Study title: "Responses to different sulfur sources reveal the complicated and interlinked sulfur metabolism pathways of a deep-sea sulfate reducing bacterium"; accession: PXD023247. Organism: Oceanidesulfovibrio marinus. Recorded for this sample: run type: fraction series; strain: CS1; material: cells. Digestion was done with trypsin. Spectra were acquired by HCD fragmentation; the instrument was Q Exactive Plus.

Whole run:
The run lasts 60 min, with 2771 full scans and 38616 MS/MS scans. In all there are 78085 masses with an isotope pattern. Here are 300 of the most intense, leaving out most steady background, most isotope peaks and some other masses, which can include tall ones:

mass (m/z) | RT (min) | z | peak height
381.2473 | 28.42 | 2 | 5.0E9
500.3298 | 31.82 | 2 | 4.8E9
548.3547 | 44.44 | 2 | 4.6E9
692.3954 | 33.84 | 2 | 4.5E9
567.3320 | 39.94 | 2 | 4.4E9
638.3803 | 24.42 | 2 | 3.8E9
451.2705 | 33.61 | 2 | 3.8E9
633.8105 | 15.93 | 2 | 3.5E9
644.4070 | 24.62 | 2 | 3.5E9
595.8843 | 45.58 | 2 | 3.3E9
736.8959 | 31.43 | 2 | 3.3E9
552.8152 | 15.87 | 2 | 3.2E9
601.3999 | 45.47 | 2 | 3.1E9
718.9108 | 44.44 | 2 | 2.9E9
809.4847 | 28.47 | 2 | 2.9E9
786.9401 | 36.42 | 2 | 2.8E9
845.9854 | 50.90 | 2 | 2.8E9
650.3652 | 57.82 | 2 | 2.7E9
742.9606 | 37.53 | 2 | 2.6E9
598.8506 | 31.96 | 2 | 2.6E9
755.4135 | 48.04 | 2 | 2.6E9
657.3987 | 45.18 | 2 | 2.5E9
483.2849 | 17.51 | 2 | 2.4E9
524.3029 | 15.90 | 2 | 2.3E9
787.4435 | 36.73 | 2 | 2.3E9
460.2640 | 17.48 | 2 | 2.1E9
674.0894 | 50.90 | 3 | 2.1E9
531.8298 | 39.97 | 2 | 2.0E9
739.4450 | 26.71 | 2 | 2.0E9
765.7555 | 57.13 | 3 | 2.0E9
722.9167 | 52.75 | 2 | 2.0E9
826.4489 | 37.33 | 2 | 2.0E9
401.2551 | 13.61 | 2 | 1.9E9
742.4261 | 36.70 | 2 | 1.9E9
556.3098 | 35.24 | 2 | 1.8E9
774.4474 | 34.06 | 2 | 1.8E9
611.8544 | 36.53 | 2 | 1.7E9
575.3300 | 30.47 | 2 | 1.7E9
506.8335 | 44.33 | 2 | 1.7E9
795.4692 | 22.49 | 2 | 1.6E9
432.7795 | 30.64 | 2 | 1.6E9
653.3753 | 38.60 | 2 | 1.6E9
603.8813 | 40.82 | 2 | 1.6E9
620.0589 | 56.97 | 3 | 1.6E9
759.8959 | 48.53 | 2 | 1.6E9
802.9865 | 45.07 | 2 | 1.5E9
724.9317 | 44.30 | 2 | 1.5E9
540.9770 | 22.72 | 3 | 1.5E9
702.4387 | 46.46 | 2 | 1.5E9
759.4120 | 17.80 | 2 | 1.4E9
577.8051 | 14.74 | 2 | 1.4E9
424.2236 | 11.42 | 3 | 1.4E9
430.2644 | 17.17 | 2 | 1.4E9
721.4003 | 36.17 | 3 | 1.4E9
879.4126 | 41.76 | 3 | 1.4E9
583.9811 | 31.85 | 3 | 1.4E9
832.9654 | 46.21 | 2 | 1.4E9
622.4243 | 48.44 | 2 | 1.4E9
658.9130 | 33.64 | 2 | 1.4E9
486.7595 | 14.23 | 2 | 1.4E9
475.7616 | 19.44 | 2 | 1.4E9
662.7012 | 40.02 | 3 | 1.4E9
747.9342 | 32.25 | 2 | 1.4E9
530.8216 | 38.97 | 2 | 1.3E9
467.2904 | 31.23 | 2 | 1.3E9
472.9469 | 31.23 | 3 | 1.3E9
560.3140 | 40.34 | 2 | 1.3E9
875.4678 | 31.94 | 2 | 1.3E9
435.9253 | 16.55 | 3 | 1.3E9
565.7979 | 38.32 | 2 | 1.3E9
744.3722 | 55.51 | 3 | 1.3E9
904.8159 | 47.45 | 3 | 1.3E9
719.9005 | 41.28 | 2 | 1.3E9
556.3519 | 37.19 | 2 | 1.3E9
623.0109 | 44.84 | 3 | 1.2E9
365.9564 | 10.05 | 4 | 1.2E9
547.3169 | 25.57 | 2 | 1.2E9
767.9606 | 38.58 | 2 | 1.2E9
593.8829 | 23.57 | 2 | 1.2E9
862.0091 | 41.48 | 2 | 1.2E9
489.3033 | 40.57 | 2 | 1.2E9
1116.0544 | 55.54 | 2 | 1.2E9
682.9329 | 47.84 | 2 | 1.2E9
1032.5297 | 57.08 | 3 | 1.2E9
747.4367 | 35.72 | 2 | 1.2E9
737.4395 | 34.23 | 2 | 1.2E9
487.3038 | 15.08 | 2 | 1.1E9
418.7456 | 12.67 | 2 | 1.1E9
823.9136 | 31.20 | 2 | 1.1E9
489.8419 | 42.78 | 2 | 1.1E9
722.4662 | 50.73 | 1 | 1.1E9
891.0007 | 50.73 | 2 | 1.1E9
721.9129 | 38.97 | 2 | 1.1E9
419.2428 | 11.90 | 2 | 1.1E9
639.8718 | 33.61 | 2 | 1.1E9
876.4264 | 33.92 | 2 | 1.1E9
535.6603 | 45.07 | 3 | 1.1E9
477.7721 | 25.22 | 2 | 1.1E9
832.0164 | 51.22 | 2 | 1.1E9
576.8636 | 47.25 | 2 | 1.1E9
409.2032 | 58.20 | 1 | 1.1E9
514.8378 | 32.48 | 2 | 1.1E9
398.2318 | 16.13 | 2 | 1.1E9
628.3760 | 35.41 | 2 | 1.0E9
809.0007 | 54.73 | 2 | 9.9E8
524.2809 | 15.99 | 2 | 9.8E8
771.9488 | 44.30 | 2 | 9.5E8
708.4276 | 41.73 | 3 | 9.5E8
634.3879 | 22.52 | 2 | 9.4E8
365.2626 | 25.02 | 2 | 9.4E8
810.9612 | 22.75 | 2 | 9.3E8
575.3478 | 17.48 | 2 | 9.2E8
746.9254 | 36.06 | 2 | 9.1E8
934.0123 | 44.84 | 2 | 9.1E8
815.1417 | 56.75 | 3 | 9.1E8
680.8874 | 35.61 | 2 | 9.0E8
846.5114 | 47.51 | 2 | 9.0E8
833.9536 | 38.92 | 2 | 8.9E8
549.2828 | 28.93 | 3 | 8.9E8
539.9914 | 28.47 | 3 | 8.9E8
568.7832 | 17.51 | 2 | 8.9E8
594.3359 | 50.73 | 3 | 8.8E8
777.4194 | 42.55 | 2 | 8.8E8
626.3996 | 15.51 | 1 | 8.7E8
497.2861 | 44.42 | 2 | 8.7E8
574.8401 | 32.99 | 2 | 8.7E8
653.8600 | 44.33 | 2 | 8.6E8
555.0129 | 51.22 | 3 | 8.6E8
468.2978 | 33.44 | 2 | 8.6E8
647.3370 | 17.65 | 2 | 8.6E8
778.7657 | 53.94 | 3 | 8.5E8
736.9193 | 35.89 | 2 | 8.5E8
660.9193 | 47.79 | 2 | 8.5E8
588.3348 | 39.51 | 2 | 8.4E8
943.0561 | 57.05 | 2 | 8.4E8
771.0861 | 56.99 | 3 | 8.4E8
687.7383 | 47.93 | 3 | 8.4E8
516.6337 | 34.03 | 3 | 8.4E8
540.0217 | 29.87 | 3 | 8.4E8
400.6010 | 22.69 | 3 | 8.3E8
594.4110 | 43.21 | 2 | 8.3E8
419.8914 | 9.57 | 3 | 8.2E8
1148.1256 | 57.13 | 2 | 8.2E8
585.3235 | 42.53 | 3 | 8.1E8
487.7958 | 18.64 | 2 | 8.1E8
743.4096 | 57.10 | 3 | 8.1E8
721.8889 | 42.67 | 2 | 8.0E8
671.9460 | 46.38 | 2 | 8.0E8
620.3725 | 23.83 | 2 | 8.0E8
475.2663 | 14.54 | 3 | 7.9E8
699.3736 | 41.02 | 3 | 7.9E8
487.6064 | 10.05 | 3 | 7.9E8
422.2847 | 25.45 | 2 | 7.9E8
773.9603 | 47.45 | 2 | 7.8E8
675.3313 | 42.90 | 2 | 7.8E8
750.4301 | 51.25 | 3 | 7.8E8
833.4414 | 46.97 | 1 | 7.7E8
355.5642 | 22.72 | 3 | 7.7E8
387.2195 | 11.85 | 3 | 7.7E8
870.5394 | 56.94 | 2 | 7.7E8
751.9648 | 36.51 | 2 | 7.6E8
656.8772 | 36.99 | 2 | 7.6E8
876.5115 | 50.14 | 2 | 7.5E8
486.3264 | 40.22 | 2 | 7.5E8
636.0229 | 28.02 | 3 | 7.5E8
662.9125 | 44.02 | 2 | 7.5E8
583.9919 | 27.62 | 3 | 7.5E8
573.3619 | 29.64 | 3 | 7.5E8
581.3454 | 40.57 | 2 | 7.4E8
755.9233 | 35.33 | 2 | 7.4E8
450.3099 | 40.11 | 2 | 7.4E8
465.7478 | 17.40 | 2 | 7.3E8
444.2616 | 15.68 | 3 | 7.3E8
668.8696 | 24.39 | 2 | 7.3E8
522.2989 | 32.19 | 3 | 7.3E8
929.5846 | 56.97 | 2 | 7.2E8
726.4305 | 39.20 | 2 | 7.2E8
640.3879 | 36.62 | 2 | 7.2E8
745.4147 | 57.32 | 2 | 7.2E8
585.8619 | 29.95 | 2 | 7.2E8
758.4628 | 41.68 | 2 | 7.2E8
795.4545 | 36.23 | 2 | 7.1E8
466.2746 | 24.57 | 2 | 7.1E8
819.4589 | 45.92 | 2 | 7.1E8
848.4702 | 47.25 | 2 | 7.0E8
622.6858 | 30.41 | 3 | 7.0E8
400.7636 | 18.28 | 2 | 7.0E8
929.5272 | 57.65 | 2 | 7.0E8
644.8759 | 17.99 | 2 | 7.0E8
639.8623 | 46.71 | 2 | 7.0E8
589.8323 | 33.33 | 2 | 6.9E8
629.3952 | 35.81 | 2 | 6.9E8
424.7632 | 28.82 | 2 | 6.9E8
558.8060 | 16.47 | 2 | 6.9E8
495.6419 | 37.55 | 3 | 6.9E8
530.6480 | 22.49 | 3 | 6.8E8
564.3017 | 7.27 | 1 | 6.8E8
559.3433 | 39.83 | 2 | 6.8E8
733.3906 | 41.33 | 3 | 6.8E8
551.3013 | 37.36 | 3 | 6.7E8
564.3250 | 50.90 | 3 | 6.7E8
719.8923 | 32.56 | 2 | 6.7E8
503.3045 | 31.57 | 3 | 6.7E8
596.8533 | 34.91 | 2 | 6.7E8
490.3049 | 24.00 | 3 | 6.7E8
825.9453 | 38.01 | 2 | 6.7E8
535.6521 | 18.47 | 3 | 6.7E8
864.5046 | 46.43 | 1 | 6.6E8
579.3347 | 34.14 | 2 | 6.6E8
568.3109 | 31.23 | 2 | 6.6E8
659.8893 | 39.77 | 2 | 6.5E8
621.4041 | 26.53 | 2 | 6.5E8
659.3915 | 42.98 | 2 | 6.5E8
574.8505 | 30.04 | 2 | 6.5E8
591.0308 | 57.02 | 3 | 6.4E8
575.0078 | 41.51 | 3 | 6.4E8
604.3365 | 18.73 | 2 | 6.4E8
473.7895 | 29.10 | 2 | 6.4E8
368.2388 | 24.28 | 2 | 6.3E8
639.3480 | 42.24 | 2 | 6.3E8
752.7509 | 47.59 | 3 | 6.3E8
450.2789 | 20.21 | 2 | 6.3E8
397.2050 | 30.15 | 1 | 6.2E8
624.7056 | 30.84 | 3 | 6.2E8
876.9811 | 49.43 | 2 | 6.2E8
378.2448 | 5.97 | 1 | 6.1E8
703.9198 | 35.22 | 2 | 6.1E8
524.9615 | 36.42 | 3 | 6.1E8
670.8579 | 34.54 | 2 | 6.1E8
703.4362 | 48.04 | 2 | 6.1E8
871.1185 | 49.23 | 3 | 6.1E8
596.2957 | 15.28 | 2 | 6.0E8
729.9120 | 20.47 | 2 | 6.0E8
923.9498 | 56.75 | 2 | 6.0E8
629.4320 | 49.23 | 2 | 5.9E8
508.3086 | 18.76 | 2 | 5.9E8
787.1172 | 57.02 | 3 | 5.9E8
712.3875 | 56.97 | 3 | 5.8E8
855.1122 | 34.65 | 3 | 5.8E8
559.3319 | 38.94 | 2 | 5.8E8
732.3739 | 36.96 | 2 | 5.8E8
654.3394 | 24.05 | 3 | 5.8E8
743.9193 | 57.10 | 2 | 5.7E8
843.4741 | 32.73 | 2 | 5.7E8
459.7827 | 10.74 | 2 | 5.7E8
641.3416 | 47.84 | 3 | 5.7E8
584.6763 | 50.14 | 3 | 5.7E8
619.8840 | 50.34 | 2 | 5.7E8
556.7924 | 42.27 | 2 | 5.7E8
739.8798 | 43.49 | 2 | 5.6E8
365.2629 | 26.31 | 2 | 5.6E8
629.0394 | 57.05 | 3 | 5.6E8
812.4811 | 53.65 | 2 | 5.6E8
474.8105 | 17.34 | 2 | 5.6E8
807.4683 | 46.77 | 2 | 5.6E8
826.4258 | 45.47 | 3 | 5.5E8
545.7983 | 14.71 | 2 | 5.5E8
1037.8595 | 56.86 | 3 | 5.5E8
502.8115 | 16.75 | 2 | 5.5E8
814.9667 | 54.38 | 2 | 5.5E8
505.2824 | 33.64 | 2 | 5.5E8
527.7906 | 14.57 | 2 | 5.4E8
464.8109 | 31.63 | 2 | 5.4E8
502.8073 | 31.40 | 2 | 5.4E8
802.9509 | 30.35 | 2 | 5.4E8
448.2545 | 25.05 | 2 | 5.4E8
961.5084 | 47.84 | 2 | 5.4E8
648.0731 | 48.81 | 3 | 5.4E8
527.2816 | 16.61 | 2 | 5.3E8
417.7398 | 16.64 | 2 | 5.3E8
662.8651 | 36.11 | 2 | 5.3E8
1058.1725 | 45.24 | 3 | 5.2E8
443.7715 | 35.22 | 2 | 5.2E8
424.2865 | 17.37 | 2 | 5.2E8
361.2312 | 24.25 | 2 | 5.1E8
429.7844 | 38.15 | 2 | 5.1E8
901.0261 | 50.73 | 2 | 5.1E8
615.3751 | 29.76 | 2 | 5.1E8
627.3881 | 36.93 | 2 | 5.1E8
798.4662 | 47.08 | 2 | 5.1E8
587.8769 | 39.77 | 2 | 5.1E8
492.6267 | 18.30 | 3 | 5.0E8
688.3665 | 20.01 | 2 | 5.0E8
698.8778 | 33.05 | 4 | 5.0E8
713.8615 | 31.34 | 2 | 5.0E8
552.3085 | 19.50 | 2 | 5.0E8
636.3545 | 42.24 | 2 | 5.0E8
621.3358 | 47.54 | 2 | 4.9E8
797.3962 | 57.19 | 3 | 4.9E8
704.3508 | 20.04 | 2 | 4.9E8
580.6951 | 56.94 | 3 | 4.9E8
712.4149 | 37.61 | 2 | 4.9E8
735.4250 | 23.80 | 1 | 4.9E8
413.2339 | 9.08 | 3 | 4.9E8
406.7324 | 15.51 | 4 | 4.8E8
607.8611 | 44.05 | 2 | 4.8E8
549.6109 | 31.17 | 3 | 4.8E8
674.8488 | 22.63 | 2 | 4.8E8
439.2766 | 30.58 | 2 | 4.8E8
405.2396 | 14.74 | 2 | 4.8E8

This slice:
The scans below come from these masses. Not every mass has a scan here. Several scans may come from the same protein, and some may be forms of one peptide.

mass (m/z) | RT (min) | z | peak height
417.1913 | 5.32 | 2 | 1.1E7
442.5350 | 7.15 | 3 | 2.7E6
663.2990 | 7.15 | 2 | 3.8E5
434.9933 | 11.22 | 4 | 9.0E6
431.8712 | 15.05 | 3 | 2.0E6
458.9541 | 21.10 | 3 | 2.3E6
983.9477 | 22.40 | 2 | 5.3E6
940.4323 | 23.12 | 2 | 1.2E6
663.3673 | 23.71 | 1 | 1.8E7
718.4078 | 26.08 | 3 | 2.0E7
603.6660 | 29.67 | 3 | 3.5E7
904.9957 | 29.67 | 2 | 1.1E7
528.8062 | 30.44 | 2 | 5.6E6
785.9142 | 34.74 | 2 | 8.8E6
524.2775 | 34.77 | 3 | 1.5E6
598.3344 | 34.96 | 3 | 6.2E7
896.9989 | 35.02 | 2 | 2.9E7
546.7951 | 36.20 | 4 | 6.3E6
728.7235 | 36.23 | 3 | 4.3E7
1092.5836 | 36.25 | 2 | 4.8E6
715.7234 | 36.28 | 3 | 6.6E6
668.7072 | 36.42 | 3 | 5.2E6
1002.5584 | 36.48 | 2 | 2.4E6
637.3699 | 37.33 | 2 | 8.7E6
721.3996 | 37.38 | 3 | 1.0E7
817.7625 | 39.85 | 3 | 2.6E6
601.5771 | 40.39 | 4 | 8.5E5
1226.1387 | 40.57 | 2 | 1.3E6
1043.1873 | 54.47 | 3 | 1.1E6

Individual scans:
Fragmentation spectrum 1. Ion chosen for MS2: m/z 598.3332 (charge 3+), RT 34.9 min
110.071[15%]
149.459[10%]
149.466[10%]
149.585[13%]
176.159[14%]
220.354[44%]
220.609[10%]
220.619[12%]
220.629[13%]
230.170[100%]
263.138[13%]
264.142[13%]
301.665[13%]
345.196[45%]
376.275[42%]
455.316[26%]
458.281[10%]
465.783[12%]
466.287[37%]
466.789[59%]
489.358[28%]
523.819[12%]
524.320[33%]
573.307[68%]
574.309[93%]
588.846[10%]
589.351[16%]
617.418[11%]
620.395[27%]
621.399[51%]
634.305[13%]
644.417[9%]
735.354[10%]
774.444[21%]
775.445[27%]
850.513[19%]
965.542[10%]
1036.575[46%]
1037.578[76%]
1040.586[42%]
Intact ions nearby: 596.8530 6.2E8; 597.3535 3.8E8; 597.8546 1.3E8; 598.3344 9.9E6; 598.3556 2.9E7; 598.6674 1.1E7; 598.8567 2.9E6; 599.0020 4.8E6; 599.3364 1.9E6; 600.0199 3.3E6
Proposed peptide: [TMT6plex]-SMADTQAELQLK[TMT6plex]
Confidence: 90%
Fragment annotation:
230.170	whole tag
376.275	y1
489.358	y2
617.418	y3
634.305	b4
735.354	b5

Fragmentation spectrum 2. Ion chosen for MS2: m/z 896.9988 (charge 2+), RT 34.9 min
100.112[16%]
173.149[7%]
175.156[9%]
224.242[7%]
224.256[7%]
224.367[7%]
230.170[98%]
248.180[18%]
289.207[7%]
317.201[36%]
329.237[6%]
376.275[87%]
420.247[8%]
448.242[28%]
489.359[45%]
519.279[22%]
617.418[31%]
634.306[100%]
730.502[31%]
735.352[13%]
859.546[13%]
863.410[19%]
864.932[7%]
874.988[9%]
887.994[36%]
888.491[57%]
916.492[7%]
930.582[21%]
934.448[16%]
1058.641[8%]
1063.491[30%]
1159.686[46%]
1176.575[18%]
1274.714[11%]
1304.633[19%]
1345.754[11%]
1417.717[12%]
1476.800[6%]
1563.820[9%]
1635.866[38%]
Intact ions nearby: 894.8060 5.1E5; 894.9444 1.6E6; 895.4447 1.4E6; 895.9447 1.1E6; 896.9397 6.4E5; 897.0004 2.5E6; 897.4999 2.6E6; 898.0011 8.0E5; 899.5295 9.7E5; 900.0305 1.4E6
The same neutral mass as scan 1, at another charge and at about the same time. Recurring here: that scan's b4, b5, y1, y2 and y3.
Proposed peptide: [TMT6plex]-SMADTQAELQLK[TMT6plex]
Confidence: 99%
Fragment annotation:
230.170	whole tag
289.207	a1
317.201	b1
376.275	y1
420.247	a2
448.242	b2
489.359	y2
519.279	b3
617.418	y3
634.306	b4
730.502	y4
735.352	b5
859.546	y5
863.410	b6
887.994	p-H2O^2+
888.491	p-NH3^2+
930.582	y6
934.448	b7
1058.641	y7
1063.491	b8
1159.686	y8
1176.575	b9
1274.714	y9
1304.633	b10
1345.754	y10
1417.717	b11
1476.800	y11

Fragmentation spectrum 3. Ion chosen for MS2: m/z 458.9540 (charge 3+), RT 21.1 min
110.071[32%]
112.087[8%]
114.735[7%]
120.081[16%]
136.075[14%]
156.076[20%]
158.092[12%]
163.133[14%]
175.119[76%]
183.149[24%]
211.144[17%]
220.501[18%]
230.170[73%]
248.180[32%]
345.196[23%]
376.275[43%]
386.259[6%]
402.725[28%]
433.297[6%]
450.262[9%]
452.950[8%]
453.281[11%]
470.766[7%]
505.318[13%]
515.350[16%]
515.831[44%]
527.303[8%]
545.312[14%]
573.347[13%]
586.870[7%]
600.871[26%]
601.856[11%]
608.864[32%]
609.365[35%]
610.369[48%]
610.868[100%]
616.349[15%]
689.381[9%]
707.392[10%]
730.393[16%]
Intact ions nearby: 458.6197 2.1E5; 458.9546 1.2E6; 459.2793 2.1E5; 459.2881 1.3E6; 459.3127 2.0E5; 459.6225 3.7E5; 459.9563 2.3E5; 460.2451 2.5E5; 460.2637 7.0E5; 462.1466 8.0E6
Proposed peptide: [TMT6plex]-DISANIK[TMT6plex]R
Confidence: 75%
Not ruled out: none of these (25%)
Fragment annotation:
112.087	imm R-NH3
158.092	y1-NH3
175.119	y1
230.170	whole tag
345.196	b1
452.950	p-H2O^3+
453.281	p-NH3^3+
515.350	y2-NH3
515.831	y7^2+
527.303	b3-H2O
545.312	b3
600.871	b7^2+
616.349	b4
730.393	b5

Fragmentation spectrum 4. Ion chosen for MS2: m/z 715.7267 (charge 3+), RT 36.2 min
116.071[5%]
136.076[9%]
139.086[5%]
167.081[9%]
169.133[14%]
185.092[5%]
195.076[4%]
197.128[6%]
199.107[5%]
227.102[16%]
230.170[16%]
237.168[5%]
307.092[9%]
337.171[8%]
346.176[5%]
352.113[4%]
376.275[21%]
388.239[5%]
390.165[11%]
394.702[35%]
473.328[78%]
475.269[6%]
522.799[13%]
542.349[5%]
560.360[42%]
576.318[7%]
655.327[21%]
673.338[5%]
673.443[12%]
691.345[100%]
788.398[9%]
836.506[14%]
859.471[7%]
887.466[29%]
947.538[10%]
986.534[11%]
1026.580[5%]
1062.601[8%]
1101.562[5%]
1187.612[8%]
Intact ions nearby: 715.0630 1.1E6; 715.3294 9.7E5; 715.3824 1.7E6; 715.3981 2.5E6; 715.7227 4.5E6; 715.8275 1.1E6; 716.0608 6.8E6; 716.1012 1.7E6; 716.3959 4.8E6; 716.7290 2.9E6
Proposed peptide: [TMT6plex]-SASTDPVVN[Ammonia-loss]PEYISPK[TMT6plex]
Confidence: 90%
Fragment annotation:
136.076	imm Y
167.081	internal N[Ammonia-loss]P-CO
169.133	internal PV-CO
185.092	internal SP
195.076	internal N[Ammonia-loss]P
197.128	internal PV
199.107	internal PE-CO
227.102	internal PE
230.170	whole tag
237.168	y2^2+
376.275	y1
388.239	b2
390.165	internal PEY
473.328	y2
475.269	b3
522.799	y7-H2O^2+
542.349	y3-H2O
560.360	y3
576.318	b4
673.338	b5-H2O
673.443	y4
691.345	b5
788.398	b6
836.506	y5
859.471	a7
887.466	b7
947.538	y6-H2O
986.534	b8
1062.601	y7

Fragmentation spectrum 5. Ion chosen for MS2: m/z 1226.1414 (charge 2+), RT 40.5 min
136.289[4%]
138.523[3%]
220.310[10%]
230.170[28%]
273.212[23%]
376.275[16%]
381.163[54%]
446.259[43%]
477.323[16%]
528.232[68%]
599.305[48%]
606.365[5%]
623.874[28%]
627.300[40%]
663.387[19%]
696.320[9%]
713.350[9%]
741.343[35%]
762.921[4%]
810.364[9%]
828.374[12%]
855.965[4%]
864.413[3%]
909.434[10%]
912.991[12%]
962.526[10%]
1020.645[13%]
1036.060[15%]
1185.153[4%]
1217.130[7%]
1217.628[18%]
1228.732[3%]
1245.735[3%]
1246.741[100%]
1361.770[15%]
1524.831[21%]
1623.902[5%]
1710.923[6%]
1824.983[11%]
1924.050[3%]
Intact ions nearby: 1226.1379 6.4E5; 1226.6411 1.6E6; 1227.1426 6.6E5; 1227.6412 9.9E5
Proposed peptide: [TMT6plex]-C[Trioxidation]FVNSVYDPEK[TMT6plex]GETK[TMT6plex]
Confidence: 90%
Fragment annotation:
230.170	whole tag
376.275	y1
381.163	b1
477.323	y2
528.232	b2
599.305	a3
606.365	y3
623.874	y7^2+
627.300	b3
663.387	y4
713.350	a4
741.343	b4
762.921	y9^2+
810.364	b5-H2O
828.374	b5
855.965	y11^2+
909.434	b6-H2O
912.991	y12^2+
962.526	y13^2+
1020.645	y5
1036.060	y14^2+
1217.130	p-H2O^2+
1217.628	p-NH3^2+
1228.732	y7-H2O
1246.741	y7
1361.770	y8
1524.831	y9
1623.902	y10
1710.923	y11
1824.983	y12
1924.050	y13

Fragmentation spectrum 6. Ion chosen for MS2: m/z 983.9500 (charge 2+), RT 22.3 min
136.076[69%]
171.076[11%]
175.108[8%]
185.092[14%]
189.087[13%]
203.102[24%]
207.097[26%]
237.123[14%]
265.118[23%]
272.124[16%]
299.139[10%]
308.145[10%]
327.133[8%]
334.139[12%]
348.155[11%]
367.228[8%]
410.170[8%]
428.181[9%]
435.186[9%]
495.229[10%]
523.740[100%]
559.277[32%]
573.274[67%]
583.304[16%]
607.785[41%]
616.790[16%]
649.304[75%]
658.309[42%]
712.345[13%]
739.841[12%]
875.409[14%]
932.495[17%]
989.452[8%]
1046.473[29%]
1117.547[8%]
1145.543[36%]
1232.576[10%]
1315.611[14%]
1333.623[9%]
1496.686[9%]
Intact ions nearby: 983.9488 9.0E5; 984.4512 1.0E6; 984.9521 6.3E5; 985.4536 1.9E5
Proposed peptide: [TMT6plex]-HTDEYGGGVSTYYTTS
Confidence: 99%
Fragment annotation:
136.076	imm Y
175.108	internal TT-CO
185.092	internal TT-H2O
189.087	y2-H2O
203.102	internal TT
207.097	y2
237.123	internal TY-CO
265.118	internal TY
299.139	internal YY-CO
308.145	y3
327.133	internal YY
367.228	b1
410.170	internal TYY-H2O
428.181	internal TYY
523.740	b8^2+
573.274	b9^2+
583.304	b3
607.785	b10-H2O^2+
616.790	b10^2+
658.309	b11-H2O^2+
712.345	b4
739.841	b12-H2O^2+
875.409	b5
989.452	b7
1046.473	b8
1117.547	a9
1145.543	b9
1232.576	b10
1315.611	b11-H2O
1333.623	b11
1496.686	b12

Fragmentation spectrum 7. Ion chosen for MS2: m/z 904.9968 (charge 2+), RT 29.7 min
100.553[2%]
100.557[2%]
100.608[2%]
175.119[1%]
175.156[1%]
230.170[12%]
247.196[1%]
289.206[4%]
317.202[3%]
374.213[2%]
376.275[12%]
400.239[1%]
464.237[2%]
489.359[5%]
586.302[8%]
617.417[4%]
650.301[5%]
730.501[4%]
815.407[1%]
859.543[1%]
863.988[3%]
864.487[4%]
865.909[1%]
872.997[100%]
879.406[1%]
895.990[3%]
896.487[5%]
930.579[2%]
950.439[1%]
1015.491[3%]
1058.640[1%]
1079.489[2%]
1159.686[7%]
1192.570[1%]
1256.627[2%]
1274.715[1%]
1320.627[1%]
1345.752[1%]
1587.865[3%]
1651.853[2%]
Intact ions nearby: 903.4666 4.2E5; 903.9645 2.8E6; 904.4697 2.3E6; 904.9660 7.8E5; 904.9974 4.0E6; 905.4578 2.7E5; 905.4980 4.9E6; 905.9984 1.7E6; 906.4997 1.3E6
Relative to scan 2, the neutral mass is about 16.00 Da heavier. Recurring here: that scan's y3, y4, y5, y6, y7, y8, y9 and y10. Shifted by that mass: that scan's b2 to 464.237, b4 to 650.301, b6 to 879.406, b7 to 950.439, b8 to 1079.489.
Proposed peptide: [TMT6plex]-SM[Oxidation]ADTQAELQLK[TMT6plex]
Confidence: 99%
Fragment annotation:
230.170	whole tag
289.206	a1
317.202	b1
376.275	y1
400.239	b2-CH4SO
464.237	b2
489.359	y2
586.302	b4-CH4SO
617.417	y3
650.301	b4
730.501	y4
815.407	b6-CH4SO
859.543	y5
872.997	p-CH4SO^2+
879.406	b6
895.990	p-H2O^2+
896.487	p-NH3^2+
930.579	y6
950.439	b7
1015.491	b8-CH4SO
1058.640	y7
1079.489	b8
1159.686	y8
1192.570	b9
1256.627	b10-CH4SO
1274.715	y9
1320.627	b10
1345.752	y10

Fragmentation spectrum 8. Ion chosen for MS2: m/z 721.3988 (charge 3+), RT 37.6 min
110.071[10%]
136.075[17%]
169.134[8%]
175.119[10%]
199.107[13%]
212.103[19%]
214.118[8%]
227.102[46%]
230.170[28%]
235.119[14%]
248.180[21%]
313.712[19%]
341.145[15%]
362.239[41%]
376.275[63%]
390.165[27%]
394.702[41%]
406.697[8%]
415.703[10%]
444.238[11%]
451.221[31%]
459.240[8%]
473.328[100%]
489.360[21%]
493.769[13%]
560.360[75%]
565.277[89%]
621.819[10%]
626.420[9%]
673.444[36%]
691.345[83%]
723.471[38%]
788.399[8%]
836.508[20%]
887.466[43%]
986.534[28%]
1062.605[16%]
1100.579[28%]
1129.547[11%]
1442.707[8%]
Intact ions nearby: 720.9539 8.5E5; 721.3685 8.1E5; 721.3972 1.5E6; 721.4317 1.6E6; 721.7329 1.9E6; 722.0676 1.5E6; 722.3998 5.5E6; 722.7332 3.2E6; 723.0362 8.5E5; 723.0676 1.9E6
Compared with scan 4, this peptide measures about 17.02 Da heavier. Shared peaks include that scan's b7, b8, y1, y2, y3, y4, y5 and y7.
Proposed peptide: [TMT6plex]-SASTDPVVNPEYISPK[TMT6plex]
Confidence: 99%
Fragment annotation:
136.075	imm Y
199.107	internal PE-CO
212.103	internal NP
214.118	internal VN
227.102	internal PE
230.170	whole tag
341.145	internal NPE
376.275	y1
390.165	internal PEY
473.328	y2
560.360	y3
673.444	y4
691.345	b5
788.399	b6
836.508	y5
887.466	b7
986.534	b8
1062.605	y7
1100.579	b9

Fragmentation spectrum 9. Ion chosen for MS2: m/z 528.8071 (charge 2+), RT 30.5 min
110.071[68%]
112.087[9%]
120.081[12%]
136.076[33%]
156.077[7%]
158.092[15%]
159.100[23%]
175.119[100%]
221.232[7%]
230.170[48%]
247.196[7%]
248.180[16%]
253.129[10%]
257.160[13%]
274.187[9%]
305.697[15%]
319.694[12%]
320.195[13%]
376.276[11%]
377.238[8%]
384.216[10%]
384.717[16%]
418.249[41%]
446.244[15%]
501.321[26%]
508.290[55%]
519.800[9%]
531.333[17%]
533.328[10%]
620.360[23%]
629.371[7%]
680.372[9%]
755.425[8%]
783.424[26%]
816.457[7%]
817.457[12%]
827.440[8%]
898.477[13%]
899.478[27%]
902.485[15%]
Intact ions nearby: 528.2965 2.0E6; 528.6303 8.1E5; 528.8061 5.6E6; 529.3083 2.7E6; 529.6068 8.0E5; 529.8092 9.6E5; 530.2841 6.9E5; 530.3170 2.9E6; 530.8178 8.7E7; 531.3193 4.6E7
Proposed peptide: [TMT6plex]-FGVSYVR
Confidence: 80%
Not ruled out: none of these (20%)
Fragment annotation:
112.087	imm R-NH3
120.081	imm F
136.076	imm Y
158.092	y1-NH3
175.119	y1
230.170	whole tag
257.160	y2-NH3
274.187	y2
377.238	b1
519.800	p-H2O^2+
533.328	b3
620.360	b4
680.372	y6
755.425	a5
783.424	b5

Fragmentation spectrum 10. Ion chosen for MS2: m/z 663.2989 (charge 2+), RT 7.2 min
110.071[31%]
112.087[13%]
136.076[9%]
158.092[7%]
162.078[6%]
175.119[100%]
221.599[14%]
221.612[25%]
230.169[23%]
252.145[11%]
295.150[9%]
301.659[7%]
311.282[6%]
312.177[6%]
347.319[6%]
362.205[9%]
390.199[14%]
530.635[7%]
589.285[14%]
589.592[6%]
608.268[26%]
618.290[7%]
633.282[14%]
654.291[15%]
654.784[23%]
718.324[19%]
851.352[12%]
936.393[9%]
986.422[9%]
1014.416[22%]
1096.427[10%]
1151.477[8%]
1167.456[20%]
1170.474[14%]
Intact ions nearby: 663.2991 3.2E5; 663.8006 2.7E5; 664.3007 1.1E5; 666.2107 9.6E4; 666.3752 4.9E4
Proposed peptide: [TMT6plex]-C[Carbamidomethyl]W[Dioxidation]ENYHR
Confidence: 90%
Fragment annotation:
110.071	imm H
112.087	imm R-NH3
136.076	imm Y
158.092	y1-NH3
175.119	y1
230.169	whole tag
312.177	y2
362.205	a1
390.199	b1
589.285	y4
608.268	b2
654.291	p-H2O^2+
654.784	p-NH3^2+
718.324	y5
851.352	b4
936.393	y6
986.422	a5
1014.416	b5
1151.477	b6

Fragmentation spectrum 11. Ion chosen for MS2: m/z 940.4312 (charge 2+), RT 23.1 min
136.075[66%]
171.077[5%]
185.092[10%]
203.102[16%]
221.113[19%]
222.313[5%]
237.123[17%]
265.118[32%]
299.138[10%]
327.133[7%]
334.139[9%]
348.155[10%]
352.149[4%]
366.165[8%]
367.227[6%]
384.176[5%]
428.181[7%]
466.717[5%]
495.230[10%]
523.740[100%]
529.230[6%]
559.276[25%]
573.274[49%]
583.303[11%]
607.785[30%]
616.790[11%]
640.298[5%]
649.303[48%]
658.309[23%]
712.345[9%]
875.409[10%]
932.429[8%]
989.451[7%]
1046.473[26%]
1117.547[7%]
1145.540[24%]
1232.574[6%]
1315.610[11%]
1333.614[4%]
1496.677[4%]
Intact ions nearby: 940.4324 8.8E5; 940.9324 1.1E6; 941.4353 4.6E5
Relative to scan 6, this peptide measures about 87.04 Da lighter. The peaks in common include scan 6's b8, b8^2+, b9, b9^2+, b10, b10^2+, b11 and b12. Moved by the same mass: scan 6's y3 to 221.113 (y2 here).
Proposed peptide: [TMT6plex]-HTDEYGGGVSTYYTT
Confidence: 99%
Fragment annotation:
136.075	imm Y
203.102	y2-H2O
221.113	y2
237.123	internal TY-CO
265.118	internal TY
299.138	internal YY-CO
327.133	internal YY
334.139	internal STY-H2O
352.149	internal STY
366.165	y3-H2O
367.227	b1
384.176	y3
428.181	internal TYY
495.230	b7^2+
523.740	b8^2+
529.230	y4-H2O
573.274	b9^2+
583.303	b3
607.785	b10-H2O^2+
616.790	b10^2+
658.309	b11-H2O^2+
712.345	b4
875.409	b5
932.429	b6
989.451	b7
1046.473	b8
1117.547	a9
1145.540	b9
1232.574	b10
1315.610	b11-H2O
1333.614	b11
1496.677	b12

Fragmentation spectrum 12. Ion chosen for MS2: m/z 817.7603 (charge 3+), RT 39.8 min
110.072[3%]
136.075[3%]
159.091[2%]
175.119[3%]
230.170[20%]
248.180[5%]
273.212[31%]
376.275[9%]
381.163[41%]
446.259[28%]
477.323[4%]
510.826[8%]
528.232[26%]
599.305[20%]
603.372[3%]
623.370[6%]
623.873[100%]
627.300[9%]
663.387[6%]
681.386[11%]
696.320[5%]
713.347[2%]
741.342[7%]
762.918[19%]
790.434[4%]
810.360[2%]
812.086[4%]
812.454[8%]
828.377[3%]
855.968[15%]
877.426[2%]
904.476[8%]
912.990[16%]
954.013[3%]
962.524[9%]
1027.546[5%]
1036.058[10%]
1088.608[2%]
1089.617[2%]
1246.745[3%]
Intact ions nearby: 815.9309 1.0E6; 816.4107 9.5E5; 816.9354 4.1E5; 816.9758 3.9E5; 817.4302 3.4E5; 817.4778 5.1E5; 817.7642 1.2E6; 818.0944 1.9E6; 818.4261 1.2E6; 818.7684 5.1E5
The same neutral mass as scan 5, in a different charge state. The peaks in common include that scan's y4, y7, y7^2+, y9^2+, y11^2+, y12^2+, y13^2+ and y14^2+.
Proposed peptide: [TMT6plex]-C[Trioxidation]FVNSVYDPEK[TMT6plex]GETK[TMT6plex]
Confidence: 90%
Fragment annotation:
136.075	imm Y
230.170	whole tag
376.275	y1
381.163	b1
477.323	y2
510.826	y5^2+
528.232	b2
599.305	a3
623.873	y7^2+
627.300	b3
663.387	y4
681.386	y8^2+
713.347	a4
741.342	b4
762.918	y9^2+
810.360	b5-H2O
812.086	p-NH3^3+
812.454	y10^2+
828.377	b5
855.968	y11^2+
904.476	y12-NH3^2+
912.990	y12^2+
954.013	y13-NH3^2+
962.524	y13^2+
1027.546	y14-NH3^2+
1036.058	y14^2+
1246.745	y7

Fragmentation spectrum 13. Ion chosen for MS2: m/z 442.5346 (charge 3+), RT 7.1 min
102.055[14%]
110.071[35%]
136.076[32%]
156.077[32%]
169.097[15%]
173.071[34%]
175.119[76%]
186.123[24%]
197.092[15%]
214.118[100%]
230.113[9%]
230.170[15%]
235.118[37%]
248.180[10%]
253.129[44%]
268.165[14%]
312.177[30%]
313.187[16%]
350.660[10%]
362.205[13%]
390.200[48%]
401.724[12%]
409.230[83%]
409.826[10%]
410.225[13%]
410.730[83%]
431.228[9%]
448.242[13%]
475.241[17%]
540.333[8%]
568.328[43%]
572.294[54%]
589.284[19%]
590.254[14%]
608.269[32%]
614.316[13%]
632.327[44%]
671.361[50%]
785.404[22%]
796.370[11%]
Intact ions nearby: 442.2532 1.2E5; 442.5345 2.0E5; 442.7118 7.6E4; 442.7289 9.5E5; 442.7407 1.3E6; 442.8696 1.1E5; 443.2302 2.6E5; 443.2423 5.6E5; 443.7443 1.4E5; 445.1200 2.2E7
The same neutral mass as scan 10, in a different charge state and at about the same time. The peaks in common include that scan's b1, b2, y1, y2 and y4.
Proposed peptide: [TMT6plex]-C[Carbamidomethyl]W[Dioxidation]ENYHR
Confidence: 90%
Fragment annotation:
102.055	imm E
110.071	imm H
136.076	imm Y
175.119	y1
230.170	whole tag
312.177	y2
350.660	y5-H2O^2+
362.205	a1
390.200	b1
475.241	y3
589.284	y4
590.254	b2-H2O
608.269	b2

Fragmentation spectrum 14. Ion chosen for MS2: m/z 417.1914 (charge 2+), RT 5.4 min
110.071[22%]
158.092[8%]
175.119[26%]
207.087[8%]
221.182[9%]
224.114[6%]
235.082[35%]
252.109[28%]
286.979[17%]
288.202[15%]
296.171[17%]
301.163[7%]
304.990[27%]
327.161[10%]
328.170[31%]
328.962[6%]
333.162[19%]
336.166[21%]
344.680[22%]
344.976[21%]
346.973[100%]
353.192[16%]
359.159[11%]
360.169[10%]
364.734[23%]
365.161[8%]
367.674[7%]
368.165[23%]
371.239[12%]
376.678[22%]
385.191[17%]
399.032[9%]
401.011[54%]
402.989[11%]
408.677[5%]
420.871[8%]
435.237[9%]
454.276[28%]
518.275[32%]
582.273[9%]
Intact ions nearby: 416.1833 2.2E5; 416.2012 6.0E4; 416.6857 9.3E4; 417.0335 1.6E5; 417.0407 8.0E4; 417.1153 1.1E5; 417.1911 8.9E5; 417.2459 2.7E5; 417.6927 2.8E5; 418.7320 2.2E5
Proposed peptide: none found

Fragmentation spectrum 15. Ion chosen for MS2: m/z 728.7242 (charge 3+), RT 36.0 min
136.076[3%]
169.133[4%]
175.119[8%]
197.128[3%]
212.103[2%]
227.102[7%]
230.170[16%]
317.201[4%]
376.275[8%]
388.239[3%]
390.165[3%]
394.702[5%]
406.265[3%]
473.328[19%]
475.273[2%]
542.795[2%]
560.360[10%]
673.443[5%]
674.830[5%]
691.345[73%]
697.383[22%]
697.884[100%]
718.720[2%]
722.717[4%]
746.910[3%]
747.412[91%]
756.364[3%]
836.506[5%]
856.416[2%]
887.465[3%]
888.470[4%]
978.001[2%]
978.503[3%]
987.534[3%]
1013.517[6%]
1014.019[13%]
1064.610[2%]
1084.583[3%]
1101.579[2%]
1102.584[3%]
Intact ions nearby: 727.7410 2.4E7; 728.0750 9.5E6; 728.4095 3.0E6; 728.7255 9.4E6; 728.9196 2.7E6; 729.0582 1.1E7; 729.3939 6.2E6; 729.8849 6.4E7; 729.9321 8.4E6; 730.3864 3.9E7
Compared with scan 8, the neutral mass is about 21.98 Da heavier. Recurring here: scan 8's b5, b7, y1, y2, y3, y4 and y5. Moved by the same mass: scan 8's y7 to 1084.583.
Proposed peptide: [TMT6plex]-SASTDPVVNPEYISPK[TMT6plex] + a sodium ion in place of a proton (+21.982 Da) (site open)
Confidence: 90%
Fragment annotation:
136.076	imm Y
169.133	internal PV-CO
197.128	internal PV
212.103	internal NP
230.170	whole tag
317.201	b1
376.275	y1
388.239	b2
473.328	y2
475.273	b3
542.795	y7^2+
560.360	y3
673.443	y4
691.345	b5
722.717	p-H2O^3+
747.412	y11^2+
836.506	y5
887.465	b7
987.534	y6
1084.583	y7

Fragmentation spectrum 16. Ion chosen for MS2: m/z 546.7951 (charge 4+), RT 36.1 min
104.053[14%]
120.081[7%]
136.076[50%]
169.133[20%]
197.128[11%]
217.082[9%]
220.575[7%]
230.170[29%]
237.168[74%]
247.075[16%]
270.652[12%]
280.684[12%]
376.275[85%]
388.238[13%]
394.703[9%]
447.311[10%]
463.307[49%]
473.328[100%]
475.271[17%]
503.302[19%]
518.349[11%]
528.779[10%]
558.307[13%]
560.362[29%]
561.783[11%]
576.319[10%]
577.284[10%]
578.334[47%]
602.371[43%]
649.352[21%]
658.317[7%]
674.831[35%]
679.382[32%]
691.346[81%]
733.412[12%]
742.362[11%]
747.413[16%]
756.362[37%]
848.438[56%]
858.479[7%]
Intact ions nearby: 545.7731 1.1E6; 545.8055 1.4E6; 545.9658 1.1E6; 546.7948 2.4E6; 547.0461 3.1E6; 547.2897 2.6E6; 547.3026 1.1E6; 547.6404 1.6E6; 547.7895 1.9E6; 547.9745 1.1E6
Same neutral mass as scan 15, in a different charge state and at about the same time. The peaks in common include scan 15's b2, b3, b5, y1, y2, y3 and y11^2+.
Proposed peptide: [TMT6plex]-SASTDPVVNPEYISPK[TMT6plex] with a sodium ion in place of a proton (+21.982 Da); the site is not settled
Confidence: 90%
Fragment annotation:
136.076	imm Y
169.133	internal PV-CO
197.128	internal PV
217.082	internal TD
230.170	whole tag
237.168	y2^2+
280.684	y3^2+
376.275	y1
388.238	b2
473.328	y2
475.271	b3
558.307	b4-H2O
560.362	y3
576.319	b4
649.352	y9^2+
658.317	internal PVVNPE[Cation:Na]
691.346	b5
747.413	y11^2+

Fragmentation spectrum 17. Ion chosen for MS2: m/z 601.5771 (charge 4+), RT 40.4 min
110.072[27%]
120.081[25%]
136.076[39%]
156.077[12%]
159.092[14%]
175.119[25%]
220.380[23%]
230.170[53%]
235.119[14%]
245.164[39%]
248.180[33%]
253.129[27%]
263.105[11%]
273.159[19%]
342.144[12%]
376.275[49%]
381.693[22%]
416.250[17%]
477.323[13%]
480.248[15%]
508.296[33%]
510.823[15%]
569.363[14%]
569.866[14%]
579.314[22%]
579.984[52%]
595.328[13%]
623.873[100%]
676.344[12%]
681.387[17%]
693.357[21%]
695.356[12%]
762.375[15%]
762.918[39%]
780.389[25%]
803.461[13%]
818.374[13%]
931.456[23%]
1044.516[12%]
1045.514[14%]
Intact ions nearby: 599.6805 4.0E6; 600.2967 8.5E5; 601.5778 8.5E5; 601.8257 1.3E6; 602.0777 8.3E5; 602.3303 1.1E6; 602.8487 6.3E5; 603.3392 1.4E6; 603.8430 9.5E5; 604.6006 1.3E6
Against scan 12, the neutral mass is about 47.98 Da lighter. Recurring here: that scan's y1, y2, y5^2+, y7^2+, y8^2+ and y9^2+. Shifted by that mass: scan 12's b2 to 480.248, b3 to 579.314, b4 to 693.357, b5 to 780.389.
Proposed peptide: [TMT6plex]-CFVNSVYDPEK[TMT6plex]GETK[TMT6plex]
Confidence: 99%
Fragment annotation:
120.081	imm F
136.076	imm Y
230.170	whole tag
376.275	y1
416.250	y7^3+
477.323	y2
480.248	b2
510.823	y5^2+
579.314	b3
623.873	y7^2+
681.387	y8^2+
693.357	b4
762.375	b5-H2O
762.918	y9^2+
780.389	b5

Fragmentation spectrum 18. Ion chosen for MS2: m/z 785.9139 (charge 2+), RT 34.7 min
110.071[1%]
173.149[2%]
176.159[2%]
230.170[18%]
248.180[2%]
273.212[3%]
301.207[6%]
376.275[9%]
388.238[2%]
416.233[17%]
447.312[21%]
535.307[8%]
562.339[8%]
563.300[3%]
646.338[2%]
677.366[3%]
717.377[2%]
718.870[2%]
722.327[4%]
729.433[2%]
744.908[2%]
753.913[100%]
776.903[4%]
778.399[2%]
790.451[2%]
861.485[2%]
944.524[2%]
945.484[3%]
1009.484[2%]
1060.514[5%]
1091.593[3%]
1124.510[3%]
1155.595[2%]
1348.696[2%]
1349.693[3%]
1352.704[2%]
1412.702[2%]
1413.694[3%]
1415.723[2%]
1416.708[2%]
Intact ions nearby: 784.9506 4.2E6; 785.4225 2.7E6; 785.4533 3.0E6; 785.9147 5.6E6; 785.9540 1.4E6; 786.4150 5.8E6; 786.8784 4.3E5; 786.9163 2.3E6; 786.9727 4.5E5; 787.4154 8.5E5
Proposed peptide: [TMT6plex]-ADFM[Oxidation]ALDDAK[TMT6plex]
Confidence: 99%
Fragment annotation:
230.170	whole tag
273.212	a1
301.207	b1
376.275	y1
388.238	a2
416.233	b2
447.312	y2
535.307	a3
562.339	y3
563.300	b3
646.338	b4-CH4SO
677.366	y4
717.377	b5-CH4SO
753.913	p-CH4SO^2+
776.903	p-H2O^2+
790.451	y5
861.485	y6
944.524	y7-CH4SO
945.484	b7-CH4SO
1009.484	b7
1060.514	b8-CH4SO
1091.593	y8-CH4SO
1124.510	b8
1155.595	y8

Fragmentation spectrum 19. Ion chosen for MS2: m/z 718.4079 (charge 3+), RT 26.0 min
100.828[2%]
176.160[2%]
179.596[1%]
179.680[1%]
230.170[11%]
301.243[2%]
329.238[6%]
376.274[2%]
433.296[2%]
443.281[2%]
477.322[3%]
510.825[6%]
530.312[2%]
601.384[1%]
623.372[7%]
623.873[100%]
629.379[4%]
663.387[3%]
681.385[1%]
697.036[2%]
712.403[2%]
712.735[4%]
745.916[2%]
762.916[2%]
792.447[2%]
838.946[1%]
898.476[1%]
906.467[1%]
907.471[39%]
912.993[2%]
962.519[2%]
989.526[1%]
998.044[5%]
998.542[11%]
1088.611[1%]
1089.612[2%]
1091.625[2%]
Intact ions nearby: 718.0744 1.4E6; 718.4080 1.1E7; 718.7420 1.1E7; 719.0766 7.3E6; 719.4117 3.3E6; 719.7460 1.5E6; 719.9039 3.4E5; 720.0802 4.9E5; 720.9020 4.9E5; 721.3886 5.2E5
Relative to scan 17, the neutral mass is about 250.08 Da lighter. Shared peaks include that scan's y1, y2, y5^2+, y7^2+, y8^2+ and y9^2+. Shifted by that mass: that scan's b3 to 329.238 (b1 here), b4 to 443.281 (b2 here), b5 to 530.312 (b3 here).
Proposed peptide: [TMT6plex]-VNSVYDPEK[TMT6plex]GETK[TMT6plex]
Confidence: 99%
Fragment annotation:
230.170	whole tag
301.243	a1
329.238	b1
376.274	y1
443.281	b2
477.322	y2
510.825	y5^2+
530.312	b3
601.384	a4
623.873	y7^2+
629.379	b4
663.387	y4
681.385	y8^2+
712.403	p-H2O^3+
712.735	p-NH3^3+
745.916	b9^2+
762.916	y9^2+
792.447	b5
838.946	b11^2+
907.471	b6
912.993	y12^2+

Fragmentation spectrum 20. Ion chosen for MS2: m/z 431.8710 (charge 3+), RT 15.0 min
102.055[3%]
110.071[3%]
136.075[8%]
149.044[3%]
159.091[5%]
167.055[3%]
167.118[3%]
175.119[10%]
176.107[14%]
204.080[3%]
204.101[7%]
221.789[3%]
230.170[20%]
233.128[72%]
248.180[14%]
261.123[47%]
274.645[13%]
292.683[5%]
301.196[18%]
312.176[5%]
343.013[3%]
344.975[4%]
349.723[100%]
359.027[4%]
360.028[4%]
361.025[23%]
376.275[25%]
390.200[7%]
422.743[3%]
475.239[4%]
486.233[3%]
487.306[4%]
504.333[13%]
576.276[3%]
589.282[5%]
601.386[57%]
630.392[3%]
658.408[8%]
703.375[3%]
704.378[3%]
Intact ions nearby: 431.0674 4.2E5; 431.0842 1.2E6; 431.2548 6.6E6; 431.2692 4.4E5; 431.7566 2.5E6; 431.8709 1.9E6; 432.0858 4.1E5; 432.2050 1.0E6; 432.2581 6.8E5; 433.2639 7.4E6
Compared with scan 13, the neutral mass is about 31.99 Da lighter. Shared peaks include scan 13's b1, y1, y2, y3 and y4. Moved by the same mass: that scan's b2 to 576.276.
Proposed peptide: [TMT6plex]-C[Carbamidomethyl]WENYHR
Confidence: 90%
Fragment annotation:
102.055	imm E
110.071	imm H
136.075	imm Y
159.091	imm W
175.119	y1
230.170	whole tag
312.176	y2
390.200	b1
475.239	y3
576.276	b2
589.282	y4

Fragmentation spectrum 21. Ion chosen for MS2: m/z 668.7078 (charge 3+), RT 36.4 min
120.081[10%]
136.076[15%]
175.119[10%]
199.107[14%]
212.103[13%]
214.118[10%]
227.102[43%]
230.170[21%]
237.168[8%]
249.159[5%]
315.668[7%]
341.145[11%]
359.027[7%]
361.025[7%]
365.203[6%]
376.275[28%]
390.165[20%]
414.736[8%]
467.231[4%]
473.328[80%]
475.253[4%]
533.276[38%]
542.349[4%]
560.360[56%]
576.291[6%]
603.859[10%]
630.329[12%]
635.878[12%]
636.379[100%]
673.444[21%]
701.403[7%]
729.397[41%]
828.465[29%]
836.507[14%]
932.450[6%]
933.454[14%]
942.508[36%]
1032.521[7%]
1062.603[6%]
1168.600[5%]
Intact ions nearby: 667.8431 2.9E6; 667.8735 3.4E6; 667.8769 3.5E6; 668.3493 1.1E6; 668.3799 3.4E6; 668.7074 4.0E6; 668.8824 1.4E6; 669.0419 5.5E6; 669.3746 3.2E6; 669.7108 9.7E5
Compared with scan 8, the neutral mass is about 158.07 Da lighter. The peaks in common include scan 8's y1, y2, y3, y4, y5 and y7. Moved by the same mass: that scan's b5 to 533.276 (b3 here), b6 to 630.329 (b4 here), b7 to 729.397 (b5 here), b8 to 828.465 (b6 here), b9 to 942.508 (b7 here).
Proposed peptide: [TMT6plex]-STDPVVNPEYISPK[TMT6plex]
Confidence: 99%
Fragment annotation:
136.076	imm Y
199.107	internal PE-CO
212.103	internal NP
214.118	internal VN
227.102	internal PE
230.170	whole tag
237.168	y2^2+
341.145	internal NPE
376.275	y1
390.165	internal PEY
473.328	y2
533.276	b3
542.349	y3-H2O
560.360	y3
630.329	b4
673.444	y4
701.403	a5
729.397	b5
828.465	b6
836.507	y5
942.508	b7
1062.603	y7
1168.600	b9

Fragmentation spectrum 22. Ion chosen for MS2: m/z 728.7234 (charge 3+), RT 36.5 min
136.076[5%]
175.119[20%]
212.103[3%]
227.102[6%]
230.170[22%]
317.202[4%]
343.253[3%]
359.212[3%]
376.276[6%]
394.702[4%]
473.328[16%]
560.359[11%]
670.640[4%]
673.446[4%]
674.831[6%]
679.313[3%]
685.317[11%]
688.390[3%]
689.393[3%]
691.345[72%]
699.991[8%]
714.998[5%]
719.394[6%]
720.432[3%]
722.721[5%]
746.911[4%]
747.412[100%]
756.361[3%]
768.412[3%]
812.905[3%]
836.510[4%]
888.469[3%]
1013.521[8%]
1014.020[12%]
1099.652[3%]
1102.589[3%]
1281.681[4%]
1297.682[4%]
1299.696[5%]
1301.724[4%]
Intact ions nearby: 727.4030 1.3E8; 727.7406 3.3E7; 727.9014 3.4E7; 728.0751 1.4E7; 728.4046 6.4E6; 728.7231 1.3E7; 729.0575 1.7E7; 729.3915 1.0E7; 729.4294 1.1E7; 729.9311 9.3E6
The same precursor as scan 15. The peaks in common include that scan's b1, b5, y1, y2, y3, y4, y5 and y11^2+.
Proposed peptide: [TMT6plex]-SASTDPVVNPEYISPK[TMT6plex], carrying a sodium ion in place of a proton (+21.982 Da) at an undetermined site
Confidence: 90%
Fragment annotation:
136.076	imm Y
212.103	internal NP
230.170	whole tag
317.202	b1
376.276	y1
473.328	y2
560.359	y3
673.446	y4
691.345	b5
722.721	p-H2O^3+
747.412	y11^2+
836.510	y5

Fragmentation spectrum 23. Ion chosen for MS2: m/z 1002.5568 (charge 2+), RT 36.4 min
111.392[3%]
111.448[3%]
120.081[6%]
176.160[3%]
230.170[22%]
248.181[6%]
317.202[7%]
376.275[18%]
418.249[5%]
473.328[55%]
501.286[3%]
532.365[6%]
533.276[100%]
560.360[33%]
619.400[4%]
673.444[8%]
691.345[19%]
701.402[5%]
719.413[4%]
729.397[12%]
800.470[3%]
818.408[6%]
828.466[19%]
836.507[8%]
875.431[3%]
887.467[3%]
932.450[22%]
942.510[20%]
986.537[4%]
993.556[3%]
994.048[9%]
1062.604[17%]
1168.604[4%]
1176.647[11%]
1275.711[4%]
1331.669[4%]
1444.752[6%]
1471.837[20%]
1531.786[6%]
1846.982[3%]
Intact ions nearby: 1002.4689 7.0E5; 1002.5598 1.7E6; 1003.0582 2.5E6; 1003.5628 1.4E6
Same neutral mass as scan 21, in a different charge state and at about the same time. Shared peaks include scan 21's b7, b9, y1, y2, y3, y4, y5 and y7.
Proposed peptide: [TMT6plex]-STDPVVNPEYISPK[TMT6plex]
Confidence: 99%
Fragment annotation:
230.170	whole tag
317.202	b1
376.275	y1
418.249	b2
473.328	y2
533.276	b3
560.360	y3
673.444	y4
701.402	a5
729.397	b5
800.470	a6
828.466	b6
836.507	y5
942.510	b7
993.556	p-H2O^2+
994.048	p-NH3^2+
1062.604	y7
1168.604	b9
1176.647	y8
1275.711	y9
1331.669	b10
1444.752	b11
1471.837	y11
1531.786	b12

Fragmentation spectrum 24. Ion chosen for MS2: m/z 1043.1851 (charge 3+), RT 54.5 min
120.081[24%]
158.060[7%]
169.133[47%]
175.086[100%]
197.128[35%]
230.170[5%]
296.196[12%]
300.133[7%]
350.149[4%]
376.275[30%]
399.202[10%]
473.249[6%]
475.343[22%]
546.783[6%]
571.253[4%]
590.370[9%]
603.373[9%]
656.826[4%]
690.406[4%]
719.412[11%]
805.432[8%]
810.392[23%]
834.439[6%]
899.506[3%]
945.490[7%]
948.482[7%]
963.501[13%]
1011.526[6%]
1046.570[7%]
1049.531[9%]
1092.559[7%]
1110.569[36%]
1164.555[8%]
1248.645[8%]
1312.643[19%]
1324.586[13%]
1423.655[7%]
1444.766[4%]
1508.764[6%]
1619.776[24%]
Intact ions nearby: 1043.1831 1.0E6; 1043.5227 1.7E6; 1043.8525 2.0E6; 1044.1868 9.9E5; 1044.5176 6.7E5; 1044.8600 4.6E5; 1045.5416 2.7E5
Proposed peptide: unknown

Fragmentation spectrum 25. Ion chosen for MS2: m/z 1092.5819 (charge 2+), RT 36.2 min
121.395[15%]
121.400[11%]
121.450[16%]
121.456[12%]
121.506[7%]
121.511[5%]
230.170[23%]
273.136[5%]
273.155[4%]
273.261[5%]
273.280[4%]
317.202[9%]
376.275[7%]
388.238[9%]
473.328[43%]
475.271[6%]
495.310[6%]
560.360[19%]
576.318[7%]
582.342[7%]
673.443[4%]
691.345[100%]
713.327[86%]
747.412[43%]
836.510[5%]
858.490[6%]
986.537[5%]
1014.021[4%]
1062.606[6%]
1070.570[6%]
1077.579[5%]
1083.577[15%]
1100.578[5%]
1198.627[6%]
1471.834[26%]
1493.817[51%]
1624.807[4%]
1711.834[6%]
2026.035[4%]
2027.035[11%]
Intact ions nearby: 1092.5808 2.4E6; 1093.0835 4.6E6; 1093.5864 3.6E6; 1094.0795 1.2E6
Same neutral mass as scan 22, at another charge and at about the same time. Shared peaks include that scan's b1, b5, y1, y2, y3, y4, y5 and y11^2+.
Proposed peptide: [TMT6plex]-SASTDPVVNPEYISPK[TMT6plex] + a sodium ion in place of a proton (+21.982 Da) (site open)
Confidence: 90%
Fragment annotation:
230.170	whole tag
317.202	b1
376.275	y1
388.238	b2
473.328	y2
475.271	b3
560.360	y3
576.318	b4
673.443	y4
691.345	b5
747.412	y11^2+
836.510	y5
986.537	b8
1083.577	p-H2O^2+
1100.578	b9
1198.627	y8
1493.817	y11
1624.807	b13
1711.834	b14

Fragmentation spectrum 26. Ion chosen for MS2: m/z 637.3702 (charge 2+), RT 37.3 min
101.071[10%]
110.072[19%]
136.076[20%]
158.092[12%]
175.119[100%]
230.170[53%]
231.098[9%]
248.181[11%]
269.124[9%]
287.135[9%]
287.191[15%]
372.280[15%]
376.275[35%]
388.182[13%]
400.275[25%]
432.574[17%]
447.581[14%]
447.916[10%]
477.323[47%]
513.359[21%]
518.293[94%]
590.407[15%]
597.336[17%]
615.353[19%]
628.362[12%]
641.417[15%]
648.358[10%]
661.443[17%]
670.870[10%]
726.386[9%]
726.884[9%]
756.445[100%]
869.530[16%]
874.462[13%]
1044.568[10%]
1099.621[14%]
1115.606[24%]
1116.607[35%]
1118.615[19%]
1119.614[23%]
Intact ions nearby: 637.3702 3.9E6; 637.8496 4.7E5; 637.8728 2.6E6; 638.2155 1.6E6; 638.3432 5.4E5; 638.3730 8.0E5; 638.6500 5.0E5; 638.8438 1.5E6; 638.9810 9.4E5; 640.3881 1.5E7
Proposed peptide: [TMT6plex]-GILQDITER
Confidence: 99%
Fragment annotation:
101.071	imm Q
158.092	y1-NH3
175.119	y1
230.170	whole tag
231.098	internal TE
287.135	y2-NH3
287.191	b1
372.280	a2
388.182	y3-NH3
400.275	b2
513.359	b3
518.293	y4
628.362	p-H2O^2+
641.417	b4
756.445	b5
869.530	b6
874.462	y7
1099.621	b8

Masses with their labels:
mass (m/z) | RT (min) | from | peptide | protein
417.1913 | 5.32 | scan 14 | unassigned | -
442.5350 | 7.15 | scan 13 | [TMT6plex]-C[Carbamidomethyl]W[Dioxidation]ENYHR | Adenylyl-sulfate reductase subunit alpha (A0A6P1ZPA3)
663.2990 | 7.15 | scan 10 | [TMT6plex]-C[Carbamidomethyl]W[Dioxidation]ENYHR | Adenylyl-sulfate reductase subunit alpha (A0A6P1ZPA3)
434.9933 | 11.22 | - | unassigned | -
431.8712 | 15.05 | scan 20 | [TMT6plex]-C[Carbamidomethyl]WENYHR | Adenylyl-sulfate reductase subunit alpha (A0A6P1ZPA3)
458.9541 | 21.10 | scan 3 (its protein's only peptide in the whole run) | [TMT6plex]-DISANIK[TMT6plex]R (uncertain) | rpsM, if the peptide is right (rests on one peptide)
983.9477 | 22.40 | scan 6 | [TMT6plex]-HTDEYGGGVSTYYTTS | Adenylyl-sulfate reductase subunit alpha (A0A6P1ZPA3)
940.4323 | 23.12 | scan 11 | [TMT6plex]-HTDEYGGGVSTYYTT | Adenylyl-sulfate reductase subunit alpha (A0A6P1ZPA3)
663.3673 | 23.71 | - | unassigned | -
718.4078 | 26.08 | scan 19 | [TMT6plex]-VNSVYDPEK[TMT6plex]GETK[TMT6plex] | Adenylyl-sulfate reductase subunit alpha (A0A6P1ZPA3)
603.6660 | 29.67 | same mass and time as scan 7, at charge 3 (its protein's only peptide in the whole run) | [TMT6plex]-SM[Oxidation]ADTQAELQLK[TMT6plex] | Periplasmic heavy metal sensor (A0ABX6NJK9) (rests on one peptide)
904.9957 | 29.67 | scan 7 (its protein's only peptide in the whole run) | [TMT6plex]-SM[Oxidation]ADTQAELQLK[TMT6plex] | Periplasmic heavy metal sensor (A0ABX6NJK9) (rests on one peptide)
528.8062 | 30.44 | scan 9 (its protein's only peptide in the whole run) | [TMT6plex]-FGVSYVR (uncertain) | Uncharacterized protein (A0A6P1ZIB4), if the peptide is right (rests on one peptide)
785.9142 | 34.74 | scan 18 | [TMT6plex]-ADFM[Oxidation]ALDDAK[TMT6plex] | Adenylyl-sulfate reductase subunit alpha (A0A6P1ZPA3)
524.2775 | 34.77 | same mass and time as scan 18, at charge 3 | [TMT6plex]-ADFM[Oxidation]ALDDAK[TMT6plex] | Adenylyl-sulfate reductase subunit alpha (A0A6P1ZPA3)
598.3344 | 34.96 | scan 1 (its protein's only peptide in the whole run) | [TMT6plex]-SMADTQAELQLK[TMT6plex] | Periplasmic heavy metal sensor (A0ABX6NJK9) (rests on one peptide)
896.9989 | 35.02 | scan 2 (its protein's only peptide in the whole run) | [TMT6plex]-SMADTQAELQLK[TMT6plex] | Periplasmic heavy metal sensor (A0ABX6NJK9) (rests on one peptide)
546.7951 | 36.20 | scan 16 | [TMT6plex]-SASTDPVVNPEYISPK[TMT6plex], carrying a sodium ion in place of a proton (+21.982 Da) at an undetermined site | Adenylyl-sulfate reductase subunit alpha (A0A6P1ZPA3)
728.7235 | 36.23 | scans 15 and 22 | [TMT6plex]-SASTDPVVNPEYISPK[TMT6plex] with a sodium ion in place of a proton (+21.982 Da); the site is not settled | Adenylyl-sulfate reductase subunit alpha (A0A6P1ZPA3)
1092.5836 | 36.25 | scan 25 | [TMT6plex]-SASTDPVVNPEYISPK[TMT6plex] with a sodium ion in place of a proton (+21.982 Da) (unlocalised) | Adenylyl-sulfate reductase subunit alpha (A0A6P1ZPA3)
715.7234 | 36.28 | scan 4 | [TMT6plex]-SASTDPVVN[Ammonia-loss]PEYISPK[TMT6plex] | Adenylyl-sulfate reductase subunit alpha (A0A6P1ZPA3)
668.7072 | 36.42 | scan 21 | [TMT6plex]-STDPVVNPEYISPK[TMT6plex] | Adenylyl-sulfate reductase subunit alpha (A0A6P1ZPA3)
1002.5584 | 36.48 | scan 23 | [TMT6plex]-STDPVVNPEYISPK[TMT6plex] | Adenylyl-sulfate reductase subunit alpha (A0A6P1ZPA3)
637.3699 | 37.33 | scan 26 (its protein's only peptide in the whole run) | [TMT6plex]-GILQDITER | histidine kinase (A0ABX6NK24) (rests on one peptide)
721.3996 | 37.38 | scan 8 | [TMT6plex]-SASTDPVVNPEYISPK[TMT6plex] | Adenylyl-sulfate reductase subunit alpha (A0A6P1ZPA3)
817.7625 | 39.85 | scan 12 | [TMT6plex]-C[Trioxidation]FVNSVYDPEK[TMT6plex]GETK[TMT6plex] | Adenylyl-sulfate reductase subunit alpha (A0A6P1ZPA3)
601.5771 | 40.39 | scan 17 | [TMT6plex]-CFVNSVYDPEK[TMT6plex]GETK[TMT6plex] | Adenylyl-sulfate reductase subunit alpha (A0A6P1ZPA3)
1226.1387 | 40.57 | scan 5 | [TMT6plex]-C[Trioxidation]FVNSVYDPEK[TMT6plex]GETK[TMT6plex] | Adenylyl-sulfate reductase subunit alpha (A0A6P1ZPA3)
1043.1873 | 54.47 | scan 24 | unassigned | -

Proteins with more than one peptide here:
- Scans 4, 5, 6, 8, 10, 11, 12, 13, 15, 16, 17, 18, 19, 20, 21, 22, 23 and 25: 8 peptides of Adenylyl-sulfate reductase subunit alpha (DQK91_00230, A0A6P1ZPA3). These scans cover residues 523-538, 547-562, 594-600, 626-635 and 638-652 of its 664 residues.